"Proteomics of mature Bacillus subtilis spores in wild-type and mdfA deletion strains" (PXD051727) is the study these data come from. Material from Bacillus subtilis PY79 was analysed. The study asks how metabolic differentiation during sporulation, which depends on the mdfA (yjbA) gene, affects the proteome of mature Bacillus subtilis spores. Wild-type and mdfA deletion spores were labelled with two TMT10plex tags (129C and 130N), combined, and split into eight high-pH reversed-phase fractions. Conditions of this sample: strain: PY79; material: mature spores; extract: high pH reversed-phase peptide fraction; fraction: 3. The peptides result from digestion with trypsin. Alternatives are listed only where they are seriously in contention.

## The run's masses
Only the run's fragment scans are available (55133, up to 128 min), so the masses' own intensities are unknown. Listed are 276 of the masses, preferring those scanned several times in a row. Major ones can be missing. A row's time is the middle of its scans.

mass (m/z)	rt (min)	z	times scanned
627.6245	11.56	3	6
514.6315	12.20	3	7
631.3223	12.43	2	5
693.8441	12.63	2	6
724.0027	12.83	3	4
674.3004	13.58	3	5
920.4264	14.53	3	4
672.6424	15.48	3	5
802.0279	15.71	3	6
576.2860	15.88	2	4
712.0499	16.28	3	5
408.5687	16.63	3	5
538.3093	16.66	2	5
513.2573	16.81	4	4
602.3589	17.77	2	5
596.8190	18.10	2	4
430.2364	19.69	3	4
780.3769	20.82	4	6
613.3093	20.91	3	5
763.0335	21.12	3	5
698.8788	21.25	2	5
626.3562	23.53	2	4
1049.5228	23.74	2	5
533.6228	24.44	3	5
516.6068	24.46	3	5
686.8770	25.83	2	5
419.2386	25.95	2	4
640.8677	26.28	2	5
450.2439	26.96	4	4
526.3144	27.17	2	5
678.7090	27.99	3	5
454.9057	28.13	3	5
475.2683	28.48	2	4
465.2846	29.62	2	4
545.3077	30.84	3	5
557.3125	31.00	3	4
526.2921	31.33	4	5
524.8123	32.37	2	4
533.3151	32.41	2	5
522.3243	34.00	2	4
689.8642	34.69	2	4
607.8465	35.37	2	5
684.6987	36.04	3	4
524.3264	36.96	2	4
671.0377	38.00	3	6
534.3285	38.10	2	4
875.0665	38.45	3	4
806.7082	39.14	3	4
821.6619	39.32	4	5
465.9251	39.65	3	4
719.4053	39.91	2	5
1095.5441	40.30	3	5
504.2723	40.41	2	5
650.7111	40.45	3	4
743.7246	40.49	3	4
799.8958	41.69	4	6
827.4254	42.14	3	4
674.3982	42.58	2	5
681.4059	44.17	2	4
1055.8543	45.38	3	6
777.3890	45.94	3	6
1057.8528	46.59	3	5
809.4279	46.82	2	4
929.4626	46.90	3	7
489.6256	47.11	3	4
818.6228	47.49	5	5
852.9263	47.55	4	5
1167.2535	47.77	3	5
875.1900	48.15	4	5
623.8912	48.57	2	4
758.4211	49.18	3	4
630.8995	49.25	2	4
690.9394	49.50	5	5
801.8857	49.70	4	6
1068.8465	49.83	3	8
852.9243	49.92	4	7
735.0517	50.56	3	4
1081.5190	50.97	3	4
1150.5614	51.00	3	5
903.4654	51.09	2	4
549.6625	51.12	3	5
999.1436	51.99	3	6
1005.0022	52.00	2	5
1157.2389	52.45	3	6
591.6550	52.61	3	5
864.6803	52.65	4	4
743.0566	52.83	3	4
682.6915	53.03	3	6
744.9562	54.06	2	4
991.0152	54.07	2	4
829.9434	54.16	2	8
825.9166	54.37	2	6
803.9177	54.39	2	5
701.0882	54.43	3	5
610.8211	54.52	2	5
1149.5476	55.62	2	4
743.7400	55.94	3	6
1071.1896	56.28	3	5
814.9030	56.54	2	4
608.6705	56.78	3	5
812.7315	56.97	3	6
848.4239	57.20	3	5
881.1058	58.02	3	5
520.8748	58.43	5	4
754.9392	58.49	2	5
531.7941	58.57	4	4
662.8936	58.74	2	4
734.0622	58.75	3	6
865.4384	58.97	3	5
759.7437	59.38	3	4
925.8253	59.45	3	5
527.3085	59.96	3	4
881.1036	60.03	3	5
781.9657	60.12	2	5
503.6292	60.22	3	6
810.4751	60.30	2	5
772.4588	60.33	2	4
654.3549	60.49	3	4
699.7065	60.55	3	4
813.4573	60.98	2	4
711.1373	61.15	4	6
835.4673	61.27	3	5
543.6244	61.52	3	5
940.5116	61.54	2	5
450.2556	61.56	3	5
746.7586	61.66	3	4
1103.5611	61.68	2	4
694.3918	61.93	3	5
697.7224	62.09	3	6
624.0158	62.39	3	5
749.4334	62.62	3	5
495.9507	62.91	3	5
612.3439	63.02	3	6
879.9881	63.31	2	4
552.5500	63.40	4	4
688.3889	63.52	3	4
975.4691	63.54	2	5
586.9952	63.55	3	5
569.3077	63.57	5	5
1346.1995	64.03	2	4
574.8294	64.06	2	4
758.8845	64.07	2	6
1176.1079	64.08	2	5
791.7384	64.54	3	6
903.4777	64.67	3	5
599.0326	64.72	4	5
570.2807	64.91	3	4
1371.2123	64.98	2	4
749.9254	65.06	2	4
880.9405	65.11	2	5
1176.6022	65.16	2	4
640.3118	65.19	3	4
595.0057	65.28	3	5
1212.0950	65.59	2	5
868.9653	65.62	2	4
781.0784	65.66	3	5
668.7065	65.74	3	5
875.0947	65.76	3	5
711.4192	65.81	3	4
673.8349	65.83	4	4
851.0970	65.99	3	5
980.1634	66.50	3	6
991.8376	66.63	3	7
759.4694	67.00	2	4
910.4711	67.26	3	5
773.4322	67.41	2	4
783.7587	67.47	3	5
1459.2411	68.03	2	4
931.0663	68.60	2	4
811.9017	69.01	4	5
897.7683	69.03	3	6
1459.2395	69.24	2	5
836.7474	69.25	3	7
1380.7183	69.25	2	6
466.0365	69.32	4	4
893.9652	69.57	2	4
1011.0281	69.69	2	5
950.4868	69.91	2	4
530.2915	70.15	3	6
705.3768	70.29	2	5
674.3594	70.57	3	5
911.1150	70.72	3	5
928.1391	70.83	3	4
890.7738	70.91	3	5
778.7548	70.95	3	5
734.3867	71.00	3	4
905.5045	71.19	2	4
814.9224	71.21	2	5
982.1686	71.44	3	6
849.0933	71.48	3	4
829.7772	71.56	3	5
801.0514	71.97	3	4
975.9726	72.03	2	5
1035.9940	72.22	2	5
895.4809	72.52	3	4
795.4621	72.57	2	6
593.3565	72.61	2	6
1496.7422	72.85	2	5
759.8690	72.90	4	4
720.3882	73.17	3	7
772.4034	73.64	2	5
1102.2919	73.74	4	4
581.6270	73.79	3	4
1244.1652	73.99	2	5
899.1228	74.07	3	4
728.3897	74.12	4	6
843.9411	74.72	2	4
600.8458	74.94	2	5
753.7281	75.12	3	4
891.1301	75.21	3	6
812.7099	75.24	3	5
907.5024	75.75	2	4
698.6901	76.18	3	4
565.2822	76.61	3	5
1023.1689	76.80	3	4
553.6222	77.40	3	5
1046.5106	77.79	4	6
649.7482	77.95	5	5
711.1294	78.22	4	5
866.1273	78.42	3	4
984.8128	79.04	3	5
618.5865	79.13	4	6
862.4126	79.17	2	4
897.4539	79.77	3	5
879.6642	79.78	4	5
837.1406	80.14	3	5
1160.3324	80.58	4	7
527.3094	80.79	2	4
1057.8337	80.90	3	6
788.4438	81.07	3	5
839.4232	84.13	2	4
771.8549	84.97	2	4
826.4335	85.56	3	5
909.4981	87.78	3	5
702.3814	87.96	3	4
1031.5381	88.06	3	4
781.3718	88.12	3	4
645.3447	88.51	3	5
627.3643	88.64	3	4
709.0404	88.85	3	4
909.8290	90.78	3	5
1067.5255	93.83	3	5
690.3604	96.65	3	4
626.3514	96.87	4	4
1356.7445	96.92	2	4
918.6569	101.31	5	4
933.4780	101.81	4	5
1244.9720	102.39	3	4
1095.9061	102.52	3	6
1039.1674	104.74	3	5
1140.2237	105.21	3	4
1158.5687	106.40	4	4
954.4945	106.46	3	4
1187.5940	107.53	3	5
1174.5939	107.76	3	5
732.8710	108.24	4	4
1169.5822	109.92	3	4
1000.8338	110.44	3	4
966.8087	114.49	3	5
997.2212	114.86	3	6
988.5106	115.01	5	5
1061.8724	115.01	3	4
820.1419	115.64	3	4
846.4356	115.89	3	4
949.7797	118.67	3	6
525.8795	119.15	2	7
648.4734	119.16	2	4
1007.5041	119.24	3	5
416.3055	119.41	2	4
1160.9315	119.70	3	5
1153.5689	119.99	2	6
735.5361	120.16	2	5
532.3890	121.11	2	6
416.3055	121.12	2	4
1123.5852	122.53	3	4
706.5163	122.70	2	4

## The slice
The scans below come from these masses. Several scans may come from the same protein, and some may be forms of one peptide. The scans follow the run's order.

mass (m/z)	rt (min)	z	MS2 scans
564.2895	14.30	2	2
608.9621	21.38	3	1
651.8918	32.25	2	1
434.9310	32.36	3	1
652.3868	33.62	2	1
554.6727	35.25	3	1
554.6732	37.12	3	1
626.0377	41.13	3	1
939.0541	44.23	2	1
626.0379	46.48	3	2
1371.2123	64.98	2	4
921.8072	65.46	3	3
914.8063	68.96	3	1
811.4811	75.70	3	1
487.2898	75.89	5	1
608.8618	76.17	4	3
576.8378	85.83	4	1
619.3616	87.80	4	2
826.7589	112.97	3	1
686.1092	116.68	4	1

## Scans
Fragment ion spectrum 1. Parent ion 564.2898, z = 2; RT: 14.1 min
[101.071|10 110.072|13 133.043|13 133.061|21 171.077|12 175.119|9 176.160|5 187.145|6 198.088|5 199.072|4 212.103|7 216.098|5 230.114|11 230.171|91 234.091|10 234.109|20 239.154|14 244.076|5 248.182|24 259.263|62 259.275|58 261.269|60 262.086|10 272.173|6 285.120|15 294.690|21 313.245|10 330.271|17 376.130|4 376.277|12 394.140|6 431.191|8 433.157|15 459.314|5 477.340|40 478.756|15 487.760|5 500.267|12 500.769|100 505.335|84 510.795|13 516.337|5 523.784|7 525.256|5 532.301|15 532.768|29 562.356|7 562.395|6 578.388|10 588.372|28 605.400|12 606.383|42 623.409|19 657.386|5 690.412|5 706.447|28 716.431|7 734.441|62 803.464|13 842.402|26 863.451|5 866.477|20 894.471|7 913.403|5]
Assignments: none made
Suggested sequence: no peptide assigned

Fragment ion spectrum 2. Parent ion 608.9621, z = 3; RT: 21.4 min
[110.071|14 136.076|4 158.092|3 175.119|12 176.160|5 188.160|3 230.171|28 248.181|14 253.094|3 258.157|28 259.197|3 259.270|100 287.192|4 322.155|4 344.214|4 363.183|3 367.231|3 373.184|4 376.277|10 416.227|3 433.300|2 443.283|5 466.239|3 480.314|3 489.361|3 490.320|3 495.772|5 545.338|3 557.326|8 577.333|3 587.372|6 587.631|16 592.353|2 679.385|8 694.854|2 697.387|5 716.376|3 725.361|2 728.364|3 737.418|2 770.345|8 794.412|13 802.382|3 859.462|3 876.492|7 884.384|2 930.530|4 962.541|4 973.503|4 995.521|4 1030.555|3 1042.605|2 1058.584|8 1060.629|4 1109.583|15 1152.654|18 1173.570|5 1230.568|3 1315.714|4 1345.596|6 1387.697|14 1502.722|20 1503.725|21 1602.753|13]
Assignments: y1 at 175.119 | y2 at 322.155 | b1 at 344.214 | b2 at 443.283 | b3 at 557.326 | b5 at 876.492 | b6(2+) at 495.772 | b10 at 1387.697 | b11 at 1502.722 | y1-17 at 158.092 | y2-64 at 258.157 | y3-64 at 373.184 | y7-64 at 770.345 | y8-64 at 884.384 | b5-17 at 859.462 | b6-17 at 973.503 | immonium Y at 136.076 | whole tag at 230.171 | b11 13C at 1503.725
Suggested sequence: (tmt)-NVNYRNPANDDM(ox)R picked at isotope +1, 0.99

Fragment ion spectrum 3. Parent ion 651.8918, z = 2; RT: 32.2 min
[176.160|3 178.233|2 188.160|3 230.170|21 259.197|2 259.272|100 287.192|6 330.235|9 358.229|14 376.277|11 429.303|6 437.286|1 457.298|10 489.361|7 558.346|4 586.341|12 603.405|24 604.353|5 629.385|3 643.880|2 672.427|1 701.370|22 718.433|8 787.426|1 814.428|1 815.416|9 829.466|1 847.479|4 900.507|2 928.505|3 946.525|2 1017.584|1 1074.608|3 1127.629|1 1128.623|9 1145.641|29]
Assignments: y1 at 376.277 | y2 at 489.361 | y3 at 603.405 | b1 at 287.192 | b2 at 358.229 | b3 at 457.298 | b4 at 586.341 | b6 at 814.428 | y5-17 at 829.466 | a1 at 259.197 | a2 at 330.235 | a3 at 429.303 | a4 at 558.346 | whole tag at 230.170
Suggested sequence: (tmt)-GAVENNLK(tmt), 0.99

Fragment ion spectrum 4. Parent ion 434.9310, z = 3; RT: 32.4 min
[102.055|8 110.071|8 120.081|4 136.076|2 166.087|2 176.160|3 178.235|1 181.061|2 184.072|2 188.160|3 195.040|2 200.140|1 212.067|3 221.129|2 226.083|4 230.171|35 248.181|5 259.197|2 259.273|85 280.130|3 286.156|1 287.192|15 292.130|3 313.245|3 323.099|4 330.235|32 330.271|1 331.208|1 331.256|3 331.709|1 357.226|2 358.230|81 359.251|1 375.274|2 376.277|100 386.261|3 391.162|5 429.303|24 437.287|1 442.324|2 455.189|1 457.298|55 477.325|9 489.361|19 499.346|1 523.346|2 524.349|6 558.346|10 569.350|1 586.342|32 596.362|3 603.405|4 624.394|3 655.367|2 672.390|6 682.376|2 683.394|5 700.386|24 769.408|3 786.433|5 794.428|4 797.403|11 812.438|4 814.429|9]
Same neutral mass as scan 3, in a different charge state and at about the same time. Recurring here: that scan's b1, b2, b3, b4, b6, y1, y2 and y3.
Assignments: y1 at 376.277 | y2 at 489.361 | y3 at 603.405 | b1 at 287.192 | b2 at 358.230 | b3 at 457.298 | b4 at 586.342 | b5 at 700.386 | b6 at 814.429 | y1-17 at 359.251 | b5-18 at 682.376 | b6-17 at 797.403 | a1 at 259.197 | a2 at 330.235 | a3 at 429.303 | a4 at 558.346 | a5 at 672.390 | a6 at 786.433 | immonium E at 102.055 | whole tag at 230.171
Suggested sequence: (tmt)-GAVENNLK(tmt), 0.99

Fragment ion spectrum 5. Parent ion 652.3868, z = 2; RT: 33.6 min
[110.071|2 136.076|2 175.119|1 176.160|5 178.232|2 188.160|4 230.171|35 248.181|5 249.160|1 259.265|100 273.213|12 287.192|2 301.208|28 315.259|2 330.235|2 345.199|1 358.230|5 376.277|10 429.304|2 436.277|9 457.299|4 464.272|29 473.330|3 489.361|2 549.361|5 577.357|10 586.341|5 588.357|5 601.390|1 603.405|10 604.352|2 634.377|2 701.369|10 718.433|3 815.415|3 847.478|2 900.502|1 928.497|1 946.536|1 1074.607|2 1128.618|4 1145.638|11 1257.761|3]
Against scan 4, the neutral mass is about 0.99 Da heavier. The peaks in common include scan 4's b1, b2, b3, b4, y1, y2 and y3. Shifted by that mass: scan 4's b5 to 701.369, b6 to 815.415.
Assignments: y1 at 376.277 | y2 at 489.361 | y3 at 603.405 | y4 at 718.433 | y5 at 847.478 | y6 at 946.536 | b1 at 287.192 | b2 at 358.230 | b3 at 457.299 | b4 at 586.341 | b5 at 701.369 | b6 at 815.415 | b7 at 928.497 | a2 at 330.235 | a3 at 429.304 | a7 at 900.502 | whole tag at 230.171
Suggested sequence: (tmt)-GAVEN(deam)NLK(tmt), 0.99

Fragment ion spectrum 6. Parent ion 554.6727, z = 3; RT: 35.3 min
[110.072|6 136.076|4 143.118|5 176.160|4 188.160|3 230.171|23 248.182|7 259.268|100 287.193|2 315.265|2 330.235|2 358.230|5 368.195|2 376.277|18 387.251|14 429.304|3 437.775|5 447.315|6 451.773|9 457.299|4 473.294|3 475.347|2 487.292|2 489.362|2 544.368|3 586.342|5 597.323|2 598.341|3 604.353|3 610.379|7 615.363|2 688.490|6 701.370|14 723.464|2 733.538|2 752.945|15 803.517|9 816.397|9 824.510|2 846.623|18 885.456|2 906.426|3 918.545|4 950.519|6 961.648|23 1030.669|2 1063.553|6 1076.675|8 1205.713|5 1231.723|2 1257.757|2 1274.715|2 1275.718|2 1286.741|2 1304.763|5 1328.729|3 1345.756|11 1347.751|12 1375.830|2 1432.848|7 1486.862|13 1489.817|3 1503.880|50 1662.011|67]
Compared with scan 5, this peptide measures about 358.24 Da heavier. Recurring here: scan 5's b1, b2, b3, b4, b5 and y1. Moved by the same mass: that scan's b7 to 1286.741 (b8 here), y3 to 961.648 (y4 here), y4 to 1076.675 (y5 here), y5 to 1205.713 (y6 here).
Assignments: y1 at 376.277 | y2 at 733.538 | y3 at 846.623 | y4 at 961.648 | y5 at 1076.675 | y6 at 1205.713 | y8 at 1375.830 | b1 at 287.193 | b2 at 358.230 | b3 at 457.299 | b4 at 586.342 | b5 at 701.370 | b6 at 816.397 | b8 at 1286.741 | a2 at 330.235 | a3 at 429.304 | p at 1662.011 | whole tag at 230.171
Suggested sequence: (tmt)-GAVEN(deam)N(deam)LK(tmt)K(tmt), 0.99

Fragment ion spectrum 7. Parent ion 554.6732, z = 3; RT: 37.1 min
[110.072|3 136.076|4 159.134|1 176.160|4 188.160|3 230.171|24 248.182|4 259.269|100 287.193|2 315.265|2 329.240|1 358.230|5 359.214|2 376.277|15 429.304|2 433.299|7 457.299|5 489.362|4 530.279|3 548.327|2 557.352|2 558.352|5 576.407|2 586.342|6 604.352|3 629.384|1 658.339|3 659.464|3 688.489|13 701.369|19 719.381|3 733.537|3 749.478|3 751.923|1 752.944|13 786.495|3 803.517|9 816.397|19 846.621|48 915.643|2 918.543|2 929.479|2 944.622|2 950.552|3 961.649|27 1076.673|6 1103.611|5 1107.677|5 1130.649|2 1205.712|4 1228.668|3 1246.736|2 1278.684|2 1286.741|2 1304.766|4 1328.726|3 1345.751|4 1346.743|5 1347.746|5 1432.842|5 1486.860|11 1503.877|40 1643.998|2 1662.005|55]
Same precursor as scan 6, but 2 min later. Shared peaks include scan 6's b6, b8, y1, y2, y3, y4, y5 and y6.
Assignments: y1 at 376.277 | y2 at 733.537 | y3 at 846.621 | y4 at 961.649 | y5 at 1076.673 | y6 at 1205.712 | b1 at 287.193 | b2 at 358.230 | b3 at 457.299 | b4 at 586.342 | b5 at 701.369 | b6 at 816.397 | b7 at 929.479 | b8 at 1286.741 | y4-17 at 944.622 | a3 at 429.304 | p at 1662.005 | whole tag at 230.171
Suggested sequence: (tmt)-GAVEN(deam)N(deam)LK(tmt)K(tmt), 0.99

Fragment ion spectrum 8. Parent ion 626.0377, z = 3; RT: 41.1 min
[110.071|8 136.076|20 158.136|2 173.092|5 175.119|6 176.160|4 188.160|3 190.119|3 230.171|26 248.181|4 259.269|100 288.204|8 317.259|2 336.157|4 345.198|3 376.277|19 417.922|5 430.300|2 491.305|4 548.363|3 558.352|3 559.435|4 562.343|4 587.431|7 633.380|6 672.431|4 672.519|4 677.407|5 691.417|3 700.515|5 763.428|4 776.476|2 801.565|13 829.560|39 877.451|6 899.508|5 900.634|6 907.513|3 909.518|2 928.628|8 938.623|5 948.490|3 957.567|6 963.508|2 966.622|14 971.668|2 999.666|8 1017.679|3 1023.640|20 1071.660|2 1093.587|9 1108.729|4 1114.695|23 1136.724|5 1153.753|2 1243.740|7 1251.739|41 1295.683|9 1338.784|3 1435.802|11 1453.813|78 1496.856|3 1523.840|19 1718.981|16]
Assignments: y1 at 376.277 | y2 at 491.305 | y3 at 562.343 | y4 at 633.380 | y6 at 877.451 | y7 at 948.490 | b1 at 587.431 | b2 at 700.515 | b3 at 829.560 | b4 at 928.628 | b5 at 999.666 | b6 at 1114.695 | b7 at 1243.740 | a1 at 559.435 | a2 at 672.519 | a3 at 801.565 | a4 at 900.634 | a5 at 971.668 | whole tag at 230.171
Suggested sequence: (tmt)-K(tmt)LEVADEAADK(tmt), 0.99

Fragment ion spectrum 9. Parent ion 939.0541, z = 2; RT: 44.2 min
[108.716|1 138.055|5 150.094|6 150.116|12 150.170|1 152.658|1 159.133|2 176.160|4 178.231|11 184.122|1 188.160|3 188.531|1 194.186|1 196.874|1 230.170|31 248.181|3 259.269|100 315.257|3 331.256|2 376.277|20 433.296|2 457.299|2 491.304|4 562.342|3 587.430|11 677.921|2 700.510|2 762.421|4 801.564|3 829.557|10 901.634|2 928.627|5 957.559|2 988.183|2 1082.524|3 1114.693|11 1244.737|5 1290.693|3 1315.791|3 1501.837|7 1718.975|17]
Assignments: y1 at 376.277 | y2 at 491.304 | y3 at 562.342 | y5 at 762.421 | b1 at 587.430 | b2 at 700.510 | b3 at 829.557 | b4 at 928.627 | b6 at 1114.693 | a3 at 801.564 | whole tag at 230.170
Suggested sequence: (tmt)-K(tmt)LEVADEAADK(tmt) picked at isotope +1, 0.99

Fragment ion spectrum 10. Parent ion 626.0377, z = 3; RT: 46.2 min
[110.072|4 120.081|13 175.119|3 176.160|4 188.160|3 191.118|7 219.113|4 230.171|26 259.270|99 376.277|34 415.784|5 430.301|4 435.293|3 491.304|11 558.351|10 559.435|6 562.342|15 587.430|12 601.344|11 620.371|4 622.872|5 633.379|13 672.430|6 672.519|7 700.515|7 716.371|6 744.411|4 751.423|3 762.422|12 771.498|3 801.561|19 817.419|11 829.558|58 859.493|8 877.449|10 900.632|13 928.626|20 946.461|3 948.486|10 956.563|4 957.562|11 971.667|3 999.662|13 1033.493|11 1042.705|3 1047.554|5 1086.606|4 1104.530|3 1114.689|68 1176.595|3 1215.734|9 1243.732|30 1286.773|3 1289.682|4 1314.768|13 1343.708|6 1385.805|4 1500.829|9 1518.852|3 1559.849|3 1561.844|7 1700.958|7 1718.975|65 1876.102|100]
Same precursor as scan 8, but 5 min later. Recurring here: scan 8's b6, b7, y1, y2, y3, y4, y6 and y7.
Assignments: y1 at 376.277 | y2 at 491.304 | y3 at 562.342 | y4 at 633.379 | y5 at 762.422 | y6 at 877.449 | y7 at 948.486 | y8 at 1047.554 | y9 at 1176.595 | y10 at 1289.682 | b1 at 587.430 | b2 at 700.515 | b3 at 829.558 | b4 at 928.626 | b5 at 999.662 | b6 at 1114.689 | b7 at 1243.732 | b8 at 1314.768 | b9 at 1385.805 | b10 at 1500.829 | y5-18 at 744.411 | a1 at 559.435 | a2 at 672.519 | a3 at 801.561 | a4 at 900.632 | a5 at 971.667 | a7 at 1215.734 | a8 at 1286.773 | p at 1876.102 | whole tag at 230.171
Suggested sequence: (tmt)-K(tmt)LEVADEAADK(tmt), 0.99

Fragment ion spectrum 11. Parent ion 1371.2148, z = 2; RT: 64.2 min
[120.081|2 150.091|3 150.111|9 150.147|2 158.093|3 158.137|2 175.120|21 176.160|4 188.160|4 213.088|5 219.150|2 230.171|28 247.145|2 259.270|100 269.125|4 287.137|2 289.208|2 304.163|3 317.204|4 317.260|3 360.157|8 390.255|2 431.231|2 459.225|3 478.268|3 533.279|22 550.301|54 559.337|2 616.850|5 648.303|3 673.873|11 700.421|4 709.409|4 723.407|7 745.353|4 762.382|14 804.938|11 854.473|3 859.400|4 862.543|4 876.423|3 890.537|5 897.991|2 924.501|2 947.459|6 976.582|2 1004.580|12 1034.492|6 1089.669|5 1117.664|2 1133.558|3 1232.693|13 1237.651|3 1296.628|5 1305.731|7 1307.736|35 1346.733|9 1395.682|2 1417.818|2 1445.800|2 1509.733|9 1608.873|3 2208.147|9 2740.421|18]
Assignments: y1 at 175.120 | y2 at 304.163 | y4 at 550.301 | y6 at 762.382 | y7 at 876.423 | y8 at 947.459 | y9 at 1034.492 | y10 at 1133.558 | y11 at 1296.628 | y12 at 1395.682 | y13 at 1509.733 | b1 at 317.204 | b3 at 533.279 | b4 at 890.537 | b5 at 1004.580 | b6 at 1117.664 | b7 at 1232.693 | b8 at 1346.733 | b9 at 1445.800 | b10 at 1608.873 | b10(2+) at 804.938 | b11(2+) at 854.473 | b12(2+) at 897.991 | y1-17 at 158.093 | y2-17 at 287.137 | y5-17 at 648.303 | y6-17 at 745.353 | y7-17 at 859.400 | b13-18(2+) at 924.501 | a1 at 289.208 | a2 at 390.255 | a4 at 862.543 | a5 at 976.582 | a6 at 1089.669 | a9 at 1417.818 | PD internal at 213.088 | FV-28 internal at 219.150 | FV internal at 247.145 | PDF internal at 360.157 | PDFV internal at 459.225 | DK(tmt)NI internal at 700.421 | immonium F at 120.081 | whole tag at 230.171
Suggested sequence: (tmt)-STDK(tmt)NIDNVYVSANPDFVER, 0.99

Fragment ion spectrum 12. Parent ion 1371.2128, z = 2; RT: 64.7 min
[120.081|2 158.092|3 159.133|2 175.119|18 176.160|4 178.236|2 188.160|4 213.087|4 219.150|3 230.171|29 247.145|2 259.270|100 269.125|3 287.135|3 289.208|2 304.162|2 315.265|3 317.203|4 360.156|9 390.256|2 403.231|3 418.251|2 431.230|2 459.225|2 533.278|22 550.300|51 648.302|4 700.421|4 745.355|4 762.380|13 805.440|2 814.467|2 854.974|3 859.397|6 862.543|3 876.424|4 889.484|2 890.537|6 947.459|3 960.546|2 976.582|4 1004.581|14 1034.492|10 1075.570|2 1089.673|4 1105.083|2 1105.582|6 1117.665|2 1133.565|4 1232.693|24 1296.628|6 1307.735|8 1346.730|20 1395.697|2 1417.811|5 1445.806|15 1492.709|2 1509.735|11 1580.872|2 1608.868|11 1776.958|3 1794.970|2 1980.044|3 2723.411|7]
Same precursor as scan 11. Recurring here: scan 11's y6, y7, y8, y9, y10, y11, y12 and y13.
Assignments: y1 at 175.119 | y2 at 304.162 | y3 at 403.231 | y4 at 550.300 | y6 at 762.380 | y7 at 876.424 | y8 at 947.459 | y9 at 1034.492 | y10 at 1133.565 | y11 at 1296.628 | y12 at 1395.697 | y13 at 1509.735 | y17(2+) at 1105.083 | b1 at 317.203 | b2 at 418.251 | b3 at 533.278 | b4 at 890.537 | b5 at 1004.581 | b6 at 1117.665 | b7 at 1232.693 | b8 at 1346.730 | b9 at 1445.806 | b10 at 1608.868 | b12 at 1794.970 | b14 at 1980.044 | y1-17 at 158.092 | y2-17 at 287.135 | y5-17 at 648.302 | y6-17 at 745.355 | y7-17 at 859.397 | y13-17 at 1492.709 | b12-18 at 1776.958 | a1 at 289.208 | a2 at 390.256 | a4 at 862.543 | a5 at 976.582 | a6 at 1089.673 | a9 at 1417.811 | a10 at 1580.872 | PD internal at 213.087 | FV-28 internal at 219.150 | FV internal at 247.145 | PDF internal at 360.156 | PDFV internal at 459.225 | DK(tmt)NI internal at 700.421 | immonium F at 120.081 | whole tag at 230.171
Suggested sequence: (tmt)-STDK(tmt)NIDNVYVSANPDFVER, 0.99

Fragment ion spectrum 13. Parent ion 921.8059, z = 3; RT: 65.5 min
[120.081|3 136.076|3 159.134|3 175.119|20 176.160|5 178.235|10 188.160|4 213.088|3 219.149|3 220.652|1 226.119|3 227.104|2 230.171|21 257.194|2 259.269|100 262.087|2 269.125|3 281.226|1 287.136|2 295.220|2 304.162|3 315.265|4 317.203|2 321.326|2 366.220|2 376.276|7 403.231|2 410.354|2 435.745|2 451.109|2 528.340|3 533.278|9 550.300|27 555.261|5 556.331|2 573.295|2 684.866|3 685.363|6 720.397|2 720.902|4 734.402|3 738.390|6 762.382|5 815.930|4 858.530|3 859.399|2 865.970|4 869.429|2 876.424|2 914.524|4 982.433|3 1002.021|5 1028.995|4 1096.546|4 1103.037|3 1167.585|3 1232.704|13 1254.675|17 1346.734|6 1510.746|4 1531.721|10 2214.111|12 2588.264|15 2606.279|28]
Compared with scan 11, the neutral mass is about 21.98 Da heavier. Recurring here: that scan's b1, y1, y2, y4, y6 and y7. Shifted by that mass, divided by the ion's charge: that scan's b3 to 555.261, b7 to 1254.675, b10(2+) to 815.930.
Assignments: y1 at 175.119 | y2 at 304.162 | y3 at 403.231 | y4 at 550.300 | y6 at 762.382 | y7 at 876.424 | y15(2+) at 869.429 | b1 at 317.203 | b3 at 555.261 | b7 at 1254.675 | b8(2+) at 684.866 | b9(2+) at 734.402 | b10(2+) at 815.930 | b16 at 2214.111 | y2-17 at 287.136 | y4-17 at 533.278 | y7-17 at 859.399 | immonium F at 120.081 | immonium Y at 136.076 | whole tag at 230.171
Suggested sequence: (tmt)-STDK(tmt)NIDNVYVSANPDFVER with a sodium ion in place of a proton (+21.982 Da) (unlocalised), 0.90

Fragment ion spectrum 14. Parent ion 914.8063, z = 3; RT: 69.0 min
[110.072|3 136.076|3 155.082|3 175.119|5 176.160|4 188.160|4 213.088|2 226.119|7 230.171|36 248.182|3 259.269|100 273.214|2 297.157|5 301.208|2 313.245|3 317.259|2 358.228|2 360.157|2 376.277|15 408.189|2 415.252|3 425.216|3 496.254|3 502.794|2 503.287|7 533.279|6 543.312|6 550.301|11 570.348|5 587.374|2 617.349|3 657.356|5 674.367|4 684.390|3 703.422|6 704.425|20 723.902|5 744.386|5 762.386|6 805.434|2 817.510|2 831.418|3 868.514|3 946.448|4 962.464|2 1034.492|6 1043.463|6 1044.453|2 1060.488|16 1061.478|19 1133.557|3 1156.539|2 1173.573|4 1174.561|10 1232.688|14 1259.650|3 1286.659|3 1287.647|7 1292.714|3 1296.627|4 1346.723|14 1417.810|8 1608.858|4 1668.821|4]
Relative to scan 11, this peptide measures about 0.98 Da heavier. Recurring here: that scan's b3, b7, y1, y4, y6, y9, y10 and y11. Moved by the same mass, divided by the ion's charge: scan 11's b10(2+) to 805.434.
Assignments: y1 at 175.119 | y4 at 550.301 | y6 at 762.386 | y9 at 1034.492 | y10 at 1133.557 | y11 at 1296.627 | b3 at 533.279 | b5(2+) at 502.794 | b7 at 1232.688 | b8(2+) at 674.367 | b9(2+) at 723.902 | b10(2+) at 805.434 | immonium Y at 136.076 | whole tag at 230.171
Suggested sequence: (tmt)-STDK(tmt)NIDN(deam)VYVSANPDFVER, 0.55; alternatively (tmt)-STDK(tmt)N(deam)IDNVYVSANPDFVER, 0.40
The peaks do not settle the modification site.

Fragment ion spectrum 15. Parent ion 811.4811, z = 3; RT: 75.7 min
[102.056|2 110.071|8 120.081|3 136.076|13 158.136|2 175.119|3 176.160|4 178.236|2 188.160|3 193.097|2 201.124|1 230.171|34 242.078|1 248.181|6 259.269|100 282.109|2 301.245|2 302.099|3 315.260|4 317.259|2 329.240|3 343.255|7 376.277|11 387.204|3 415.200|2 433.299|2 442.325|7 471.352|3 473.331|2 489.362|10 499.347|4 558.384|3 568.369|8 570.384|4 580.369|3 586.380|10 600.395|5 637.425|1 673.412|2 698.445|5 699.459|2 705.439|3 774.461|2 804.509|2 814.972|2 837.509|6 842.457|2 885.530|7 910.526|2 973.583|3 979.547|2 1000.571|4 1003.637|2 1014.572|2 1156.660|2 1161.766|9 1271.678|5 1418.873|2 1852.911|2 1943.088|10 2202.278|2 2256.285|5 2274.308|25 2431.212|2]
Assignments: y1 at 376.277 | y2 at 489.362 | y4 at 705.439 | y5 at 804.509 | y6 at 1161.766 | y9 at 1418.873 | y10(2+) at 774.461 | b2 at 471.352 | b3 at 600.395 | b4 at 699.459 | b6 at 885.530 | b7 at 1014.572 | b10 at 1271.678 | b11(2+) at 814.972 | y3-18 at 586.380 | immonium E at 102.056 | whole tag at 230.171
Suggested sequence: K(tmt)LEVADEAADK(tmt)VTDLK(tmt), 0.90; alternatively (tmt)-KLEVADEAADK(tmt)VTDLK(tmt), 0.10
The peaks do not settle the modification site.

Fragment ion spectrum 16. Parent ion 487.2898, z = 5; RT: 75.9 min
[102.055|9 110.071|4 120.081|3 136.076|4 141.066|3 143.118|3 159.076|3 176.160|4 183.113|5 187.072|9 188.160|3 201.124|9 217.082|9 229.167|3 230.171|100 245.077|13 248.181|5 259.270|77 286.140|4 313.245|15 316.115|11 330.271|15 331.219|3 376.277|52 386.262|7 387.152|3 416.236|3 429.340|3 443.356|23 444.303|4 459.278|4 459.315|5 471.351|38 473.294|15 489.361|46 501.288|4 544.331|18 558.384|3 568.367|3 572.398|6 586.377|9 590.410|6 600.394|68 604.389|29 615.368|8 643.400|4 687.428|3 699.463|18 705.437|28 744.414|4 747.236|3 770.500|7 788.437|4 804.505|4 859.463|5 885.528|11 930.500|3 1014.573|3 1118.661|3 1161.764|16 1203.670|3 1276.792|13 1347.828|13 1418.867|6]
Same neutral mass as scan 15, at another charge and at about the same time. Recurring here: that scan's b6, b7, y1, y2, y4, y5, y6 and y9.
Assignments: y1 at 376.277 | y2 at 489.361 | y3 at 604.389 | y4 at 705.437 | y5 at 804.505 | y6 at 1161.764 | y7 at 1276.792 | y8 at 1347.828 | y9 at 1418.867 | b2 at 471.351 | b3 at 600.394 | b4 at 699.463 | b5 at 770.500 | b6 at 885.528 | b7 at 1014.573 | y3-18 at 586.377 | y4-18 at 687.428 | a1 at 330.271 | a2 at 443.356 | a3 at 572.398 | AD-28 internal at 159.076 | VT-18 internal at 183.113 | AD internal at 187.072 | VT internal at 201.124 | TD internal at 217.082 | DE internal at 245.077 | VAD internal at 286.140 | ADE internal at 316.115 | ADEA internal at 387.152 | DK(tmt) internal at 473.294 | ADK(tmt) internal at 544.331 | K(tmt)VT internal at 558.384 | AADK(tmt) internal at 615.368 | ADK(tmt)V internal at 643.400 | immonium E at 102.055 | whole tag at 230.171
Suggested sequence: K(tmt)LEVADEAADK(tmt)VTDLK(tmt), 0.95

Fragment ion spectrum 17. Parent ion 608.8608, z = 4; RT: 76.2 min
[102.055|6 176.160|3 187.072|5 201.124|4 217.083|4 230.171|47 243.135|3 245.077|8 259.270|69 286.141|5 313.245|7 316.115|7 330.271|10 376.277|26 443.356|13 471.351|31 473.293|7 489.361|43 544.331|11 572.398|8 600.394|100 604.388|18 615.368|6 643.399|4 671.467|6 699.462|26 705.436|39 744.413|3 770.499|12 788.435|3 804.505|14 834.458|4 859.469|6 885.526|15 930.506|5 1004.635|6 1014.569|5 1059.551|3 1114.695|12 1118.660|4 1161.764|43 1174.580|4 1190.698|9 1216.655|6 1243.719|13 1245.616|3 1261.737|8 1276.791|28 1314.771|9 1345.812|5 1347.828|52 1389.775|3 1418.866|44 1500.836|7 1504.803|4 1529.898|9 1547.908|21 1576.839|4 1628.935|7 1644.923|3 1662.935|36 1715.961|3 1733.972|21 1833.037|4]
The same neutral mass as scan 16, in a different charge state and at about the same time. Recurring here: that scan's y2, y3, y4, y5, y6, y7, y8 and y9.
Assignments: y1 at 376.277 | y2 at 489.361 | y3 at 604.388 | y4 at 705.436 | y5 at 804.505 | y6 at 1161.764 | y7 at 1276.791 | y8 at 1347.828 | y9 at 1418.866 | y10 at 1547.908 | y11 at 1662.935 | y12 at 1733.972 | y13 at 1833.037 | b2 at 471.351 | b3 at 600.394 | b4 at 699.462 | b5 at 770.499 | b6 at 885.526 | b7 at 1014.569 | b11 at 1628.935 | y10-18 at 1529.898 | y11-18 at 1644.923 | y12-18 at 1715.961 | a1 at 330.271 | a2 at 443.356 | a3 at 572.398 | a4 at 671.467 | AD internal at 187.072 | VT internal at 201.124 | TD internal at 217.083 | LE internal at 243.135 | DE internal at 245.077 | VAD internal at 286.141 | ADE internal at 316.115 | DK(tmt) internal at 473.293 | ADK(tmt) internal at 544.331 | AADK(tmt) internal at 615.368 | ADK(tmt)V internal at 643.399 | immonium E at 102.055 | whole tag at 230.171
Suggested sequence: K(tmt)LEVADEAADK(tmt)VTDLK(tmt), 0.75; alternatively (tmt)-KLEVADEAADK(tmt)VTDLK(tmt), 0.20
The peaks do not settle the modification site.

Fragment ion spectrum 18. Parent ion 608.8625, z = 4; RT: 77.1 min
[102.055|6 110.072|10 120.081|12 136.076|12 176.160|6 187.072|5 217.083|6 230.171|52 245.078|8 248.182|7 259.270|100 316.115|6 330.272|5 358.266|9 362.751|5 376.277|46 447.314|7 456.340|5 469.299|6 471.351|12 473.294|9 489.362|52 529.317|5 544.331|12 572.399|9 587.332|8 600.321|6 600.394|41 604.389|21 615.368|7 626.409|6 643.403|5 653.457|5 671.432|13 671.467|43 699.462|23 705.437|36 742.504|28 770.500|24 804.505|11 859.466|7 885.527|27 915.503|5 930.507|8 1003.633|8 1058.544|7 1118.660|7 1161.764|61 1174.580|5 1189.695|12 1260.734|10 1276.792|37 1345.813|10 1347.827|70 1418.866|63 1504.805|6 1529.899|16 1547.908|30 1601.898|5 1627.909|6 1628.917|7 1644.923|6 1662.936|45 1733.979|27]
Same neutral mass as scan 15, in a different charge state. A modification may sit on another residue here, which would move the fragments between the two sites. Shared peaks include that scan's b4, b6, y1, y2, y4, y5, y6 and y9.
Assignments: y1 at 376.277 | y2 at 489.362 | y3 at 604.389 | y4 at 705.437 | y5 at 804.505 | y6 at 1161.764 | y7 at 1276.792 | y8 at 1347.827 | y9 at 1418.866 | y10 at 1547.908 | y11 at 1662.936 | y12 at 1733.979 | b1 at 358.266 | b2 at 471.351 | b3 at 600.394 | b4 at 699.462 | b5 at 770.500 | b6 at 885.527 | b11 at 1628.917 | y10-18 at 1529.899 | y11-18 at 1644.923 | a1 at 330.272 | a3 at 572.399 | a4 at 671.467 | a5 at 742.504 | AD internal at 187.072 | TD internal at 217.083 | DE internal at 245.078 | ADE internal at 316.115 | DK(tmt) internal at 473.294 | ADK(tmt) internal at 544.331 | AADK(tmt) internal at 615.368 | ADK(tmt)V internal at 643.403 | immonium E at 102.055 | whole tag at 230.171
Suggested sequence: (tmt)-KLEVADEAADK(tmt)VTDLK(tmt), 0.60; alternatively K(tmt)LEVADEAADK(tmt)VTDLK(tmt), 0.35
The peaks do not settle the modification site.

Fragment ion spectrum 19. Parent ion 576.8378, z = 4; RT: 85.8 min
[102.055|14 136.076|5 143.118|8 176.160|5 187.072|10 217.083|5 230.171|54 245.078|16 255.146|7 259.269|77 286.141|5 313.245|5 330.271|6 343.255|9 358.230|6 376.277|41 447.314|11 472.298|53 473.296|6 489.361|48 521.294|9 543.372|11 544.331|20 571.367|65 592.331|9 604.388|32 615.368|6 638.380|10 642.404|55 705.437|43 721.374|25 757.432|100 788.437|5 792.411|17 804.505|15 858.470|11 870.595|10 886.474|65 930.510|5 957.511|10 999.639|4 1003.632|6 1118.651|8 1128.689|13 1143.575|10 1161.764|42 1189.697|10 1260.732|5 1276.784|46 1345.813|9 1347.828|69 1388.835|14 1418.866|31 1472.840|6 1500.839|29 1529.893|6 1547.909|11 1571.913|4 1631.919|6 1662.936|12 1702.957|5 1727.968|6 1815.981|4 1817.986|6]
Relative to scan 16, the neutral mass is about 128.09 Da lighter. The peaks in common include scan 16's y2, y3, y4, y5, y6, y7, y8 and y9. Moved by the same mass: that scan's b2 to 343.255 (b1 here), b3 to 472.298 (b2 here), b4 to 571.367 (b3 here), b5 to 642.404 (b4 here), b6 to 757.432 (b5 here).
Assignments: y1 at 376.277 | y2 at 489.361 | y3 at 604.388 | y4 at 705.437 | y5 at 804.505 | y6 at 1161.764 | y7 at 1276.784 | y8 at 1347.828 | y9 at 1418.866 | y10 at 1547.909 | y11 at 1662.936 | b1 at 343.255 | b2 at 472.298 | b3 at 571.367 | b4 at 642.404 | b5 at 757.432 | b6 at 886.474 | b7 at 957.511 | b9 at 1143.575 | b10 at 1500.839 | b13 at 1815.981 | y10-18 at 1529.893 | a3 at 543.372 | a10 at 1472.840 | AD internal at 187.072 | TD internal at 217.083 | DE internal at 245.078 | VAD internal at 286.141 | DK(tmt) internal at 473.296 | ADK(tmt) internal at 544.331 | AADK(tmt) internal at 615.368 | immonium E at 102.055 | whole tag at 230.171
Suggested sequence: (tmt)-LEVADEAADK(tmt)VTDLK(tmt), 0.99

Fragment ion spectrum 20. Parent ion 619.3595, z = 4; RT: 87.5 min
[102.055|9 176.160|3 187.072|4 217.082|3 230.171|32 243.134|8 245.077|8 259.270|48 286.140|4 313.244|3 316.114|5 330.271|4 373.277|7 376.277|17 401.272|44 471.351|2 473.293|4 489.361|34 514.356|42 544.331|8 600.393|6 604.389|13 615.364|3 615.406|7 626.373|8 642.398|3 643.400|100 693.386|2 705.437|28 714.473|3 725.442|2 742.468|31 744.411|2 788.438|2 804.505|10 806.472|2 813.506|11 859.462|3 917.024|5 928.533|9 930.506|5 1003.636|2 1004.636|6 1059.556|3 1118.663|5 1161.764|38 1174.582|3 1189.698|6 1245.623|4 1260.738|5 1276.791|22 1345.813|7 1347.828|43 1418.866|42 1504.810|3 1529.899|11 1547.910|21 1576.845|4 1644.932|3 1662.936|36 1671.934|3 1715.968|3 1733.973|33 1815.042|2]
Compared with scan 15, the neutral mass is about 41.99 Da heavier. The peaks in common include that scan's y1, y2, y4, y5, y6 and y9. Moved by the same mass: scan 15's b3 to 642.398.
Assignments: y1 at 376.277 | y2 at 489.361 | y3 at 604.389 | y4 at 705.437 | y5 at 804.505 | y6 at 1161.764 | y7 at 1276.791 | y8 at 1347.828 | y9 at 1418.866 | y10 at 1547.910 | y11 at 1662.936 | y12 at 1733.973 | y13(2+) at 917.024 | b3 at 642.398 | y2-18 at 471.351 | y10-18 at 1529.899 | y11-18 at 1644.932 | y12-18 at 1715.968 | y13-18 at 1815.042 | AD internal at 187.072 | TD internal at 217.082 | LE internal at 243.134 | DE internal at 245.077 | VAD internal at 286.140 | ADE internal at 316.114 | DK(tmt) internal at 473.293 | ADK(tmt) internal at 544.331 | AADK(tmt) internal at 615.364 | ADK(tmt)V internal at 643.400 | immonium E at 102.055 | whole tag at 230.171
Suggested sequence: (tmt)-K(ac)LEVADEAADK(tmt)VTDLK(tmt), 0.50

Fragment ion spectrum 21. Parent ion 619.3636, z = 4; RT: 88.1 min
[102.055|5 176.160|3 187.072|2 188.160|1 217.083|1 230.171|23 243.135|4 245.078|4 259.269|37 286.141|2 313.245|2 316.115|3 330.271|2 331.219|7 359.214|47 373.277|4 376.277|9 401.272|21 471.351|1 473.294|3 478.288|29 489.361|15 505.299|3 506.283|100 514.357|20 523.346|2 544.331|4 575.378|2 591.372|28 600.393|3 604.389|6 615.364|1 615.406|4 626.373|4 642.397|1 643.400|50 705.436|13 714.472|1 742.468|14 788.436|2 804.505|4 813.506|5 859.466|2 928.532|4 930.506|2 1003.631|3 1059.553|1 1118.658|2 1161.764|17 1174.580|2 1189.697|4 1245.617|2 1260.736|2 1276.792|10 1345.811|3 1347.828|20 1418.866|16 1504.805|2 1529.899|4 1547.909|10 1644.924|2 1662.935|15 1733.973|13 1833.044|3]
Assignments: y1 at 376.277 | y2 at 489.361 | y3 at 604.389 | y4 at 705.436 | y5 at 804.505 | y6 at 1161.764 | y7 at 1276.792 | y8 at 1347.828 | y9 at 1418.866 | y10 at 1547.909 | y11 at 1662.935 | y12 at 1733.973 | y13 at 1833.044 | y2-18 at 471.351 | y10-18 at 1529.899 | y11-18 at 1644.924 | VAD internal at 286.141 | ADE internal at 316.115 | ADK(tmt) internal at 544.331 | AADK(tmt) internal at 615.364 | ADK(tmt)V internal at 643.400 | immonium E at 102.055 | whole tag at 230.171
Suggested sequence: (tmt)-K(ac)LEVADEAADK(tmt)VTDLK(tmt), 0.50

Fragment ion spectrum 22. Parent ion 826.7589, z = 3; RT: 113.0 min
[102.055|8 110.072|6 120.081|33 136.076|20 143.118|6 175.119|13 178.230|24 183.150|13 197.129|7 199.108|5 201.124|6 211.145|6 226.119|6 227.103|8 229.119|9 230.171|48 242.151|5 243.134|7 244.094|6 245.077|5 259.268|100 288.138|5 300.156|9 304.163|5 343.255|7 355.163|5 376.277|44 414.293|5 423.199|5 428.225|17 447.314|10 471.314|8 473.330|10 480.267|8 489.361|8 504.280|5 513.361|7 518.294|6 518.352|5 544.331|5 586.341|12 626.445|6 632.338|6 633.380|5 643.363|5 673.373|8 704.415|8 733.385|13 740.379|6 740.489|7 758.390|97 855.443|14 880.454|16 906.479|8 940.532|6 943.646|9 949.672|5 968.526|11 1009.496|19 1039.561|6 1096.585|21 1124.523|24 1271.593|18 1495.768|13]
Assignments: y1 at 175.119 | y2 at 304.163 | b1 at 343.255 | b2 at 471.314 | b3 at 586.341 | b4 at 643.363 | b5 at 758.390 | b6 at 855.443 | b7 at 968.526 | b8 at 1039.561 | b9 at 1096.585 | b5-18 at 740.379 | a7 at 940.532 | IAG internal at 242.151 | immonium E at 102.055 | immonium F at 120.081 | whole tag at 230.171
Suggested sequence: (tmt)-IQN(deam)GDPIAGLFDEFTQVVQ(deam)R, 0.90

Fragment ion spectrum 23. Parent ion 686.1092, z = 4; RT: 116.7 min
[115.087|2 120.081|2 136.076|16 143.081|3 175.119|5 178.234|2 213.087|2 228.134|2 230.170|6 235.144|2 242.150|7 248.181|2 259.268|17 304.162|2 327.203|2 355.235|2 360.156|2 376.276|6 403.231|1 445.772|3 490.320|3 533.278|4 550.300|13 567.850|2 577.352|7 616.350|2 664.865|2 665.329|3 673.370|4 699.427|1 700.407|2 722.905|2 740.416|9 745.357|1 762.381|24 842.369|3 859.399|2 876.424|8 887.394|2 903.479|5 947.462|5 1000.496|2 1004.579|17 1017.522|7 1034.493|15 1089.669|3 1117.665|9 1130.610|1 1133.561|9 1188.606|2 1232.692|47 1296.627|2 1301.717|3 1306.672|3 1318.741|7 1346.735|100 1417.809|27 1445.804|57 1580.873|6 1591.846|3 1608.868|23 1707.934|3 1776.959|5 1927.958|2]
The same neutral mass as scan 12, at another charge, but 52 min later. Recurring here: that scan's y3, y4, y6, y7, y8, y9, y10 and y11.
Assignments: y1 at 175.119 | y2 at 304.162 | y3 at 403.231 | y4 at 550.300 | y5 at 665.329 | y6 at 762.381 | y7 at 876.424 | y8 at 947.462 | y9 at 1034.493 | y10 at 1133.561 | y11 at 1296.627 | b3 at 533.278 | b4(2+) at 445.772 | b5 at 1004.579 | b6 at 1117.665 | b7 at 1232.692 | b8 at 1346.735 | b9 at 1445.804 | b10 at 1608.868 | b11 at 1707.934 | y6-17 at 745.357 | y7-17 at 859.399 | b8-18(2+) at 664.865 | b10-17 at 1591.846 | b12-18 at 1776.959 | a6 at 1089.669 | a8 at 1318.741 | a9 at 1417.809 | a10 at 1580.873 | PD internal at 213.087 | NI internal at 228.134 | PDF internal at 360.156 | immonium F at 120.081 | immonium Y at 136.076 | whole tag at 230.170
Suggested sequence: (tmt)-STDK(tmt)NIDNVYVSANPDFVER, 0.99

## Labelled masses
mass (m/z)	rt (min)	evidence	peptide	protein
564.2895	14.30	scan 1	unknown	-
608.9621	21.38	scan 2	(tmt)-NVNYRNPANDDM(ox)R picked at isotope +1	yhcN
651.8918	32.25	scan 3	(tmt)-GAVENNLK(tmt)	yhcN
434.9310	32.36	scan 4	(tmt)-GAVENNLK(tmt)	yhcN
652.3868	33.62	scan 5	(tmt)-GAVEN(deam)NLK(tmt)	yhcN
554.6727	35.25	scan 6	(tmt)-GAVEN(deam)N(deam)LK(tmt)K(tmt)	yhcN
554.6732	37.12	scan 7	(tmt)-GAVEN(deam)N(deam)LK(tmt)K(tmt)	yhcN
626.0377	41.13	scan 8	(tmt)-K(tmt)LEVADEAADK(tmt)	yhcN
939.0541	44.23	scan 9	(tmt)-K(tmt)LEVADEAADK(tmt) picked at isotope +1	yhcN
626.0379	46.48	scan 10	(tmt)-K(tmt)LEVADEAADK(tmt)	yhcN
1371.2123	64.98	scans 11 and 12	(tmt)-STDK(tmt)NIDNVYVSANPDFVER	yhcN
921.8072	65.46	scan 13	(tmt)-STDK(tmt)NIDNVYVSANPDFVER + a sodium ion in place of a proton (+21.982 Da) (site open)	yhcN
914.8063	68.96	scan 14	(tmt)-STDK(tmt)NIDN(deam)VYVSANPDFVER (site uncertain)	yhcN
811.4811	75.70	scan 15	K(tmt)LEVADEAADK(tmt)VTDLK(tmt) (site uncertain)	yhcN
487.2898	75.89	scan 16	K(tmt)LEVADEAADK(tmt)VTDLK(tmt)	yhcN
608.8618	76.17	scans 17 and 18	K(tmt)LEVADEAADK(tmt)VTDLK(tmt) (site uncertain)	yhcN
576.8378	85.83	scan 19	(tmt)-LEVADEAADK(tmt)VTDLK(tmt)	yhcN
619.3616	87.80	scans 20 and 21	(tmt)-K(ac)LEVADEAADK(tmt)VTDLK(tmt) (uncertain)	yhcN, if the peptide is right
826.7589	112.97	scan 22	(tmt)-IQN(deam)GDPIAGLFDEFTQVVQ(deam)R	a variant or close relative of yhcN
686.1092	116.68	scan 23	(tmt)-STDK(tmt)NIDNVYVSANPDFVER	yhcN

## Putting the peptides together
- Scans 2, 3, 4, 5, 6, 7, 8, 9, 10, 11, 12, 13, 14, 15, 16, 17, 18, 19, 22 and 23: 8 peptides of Probable spore germination lipoprotein YhcN (yhcN, P54598) or of its close relatives. Scans 20 and 21 may belong here too.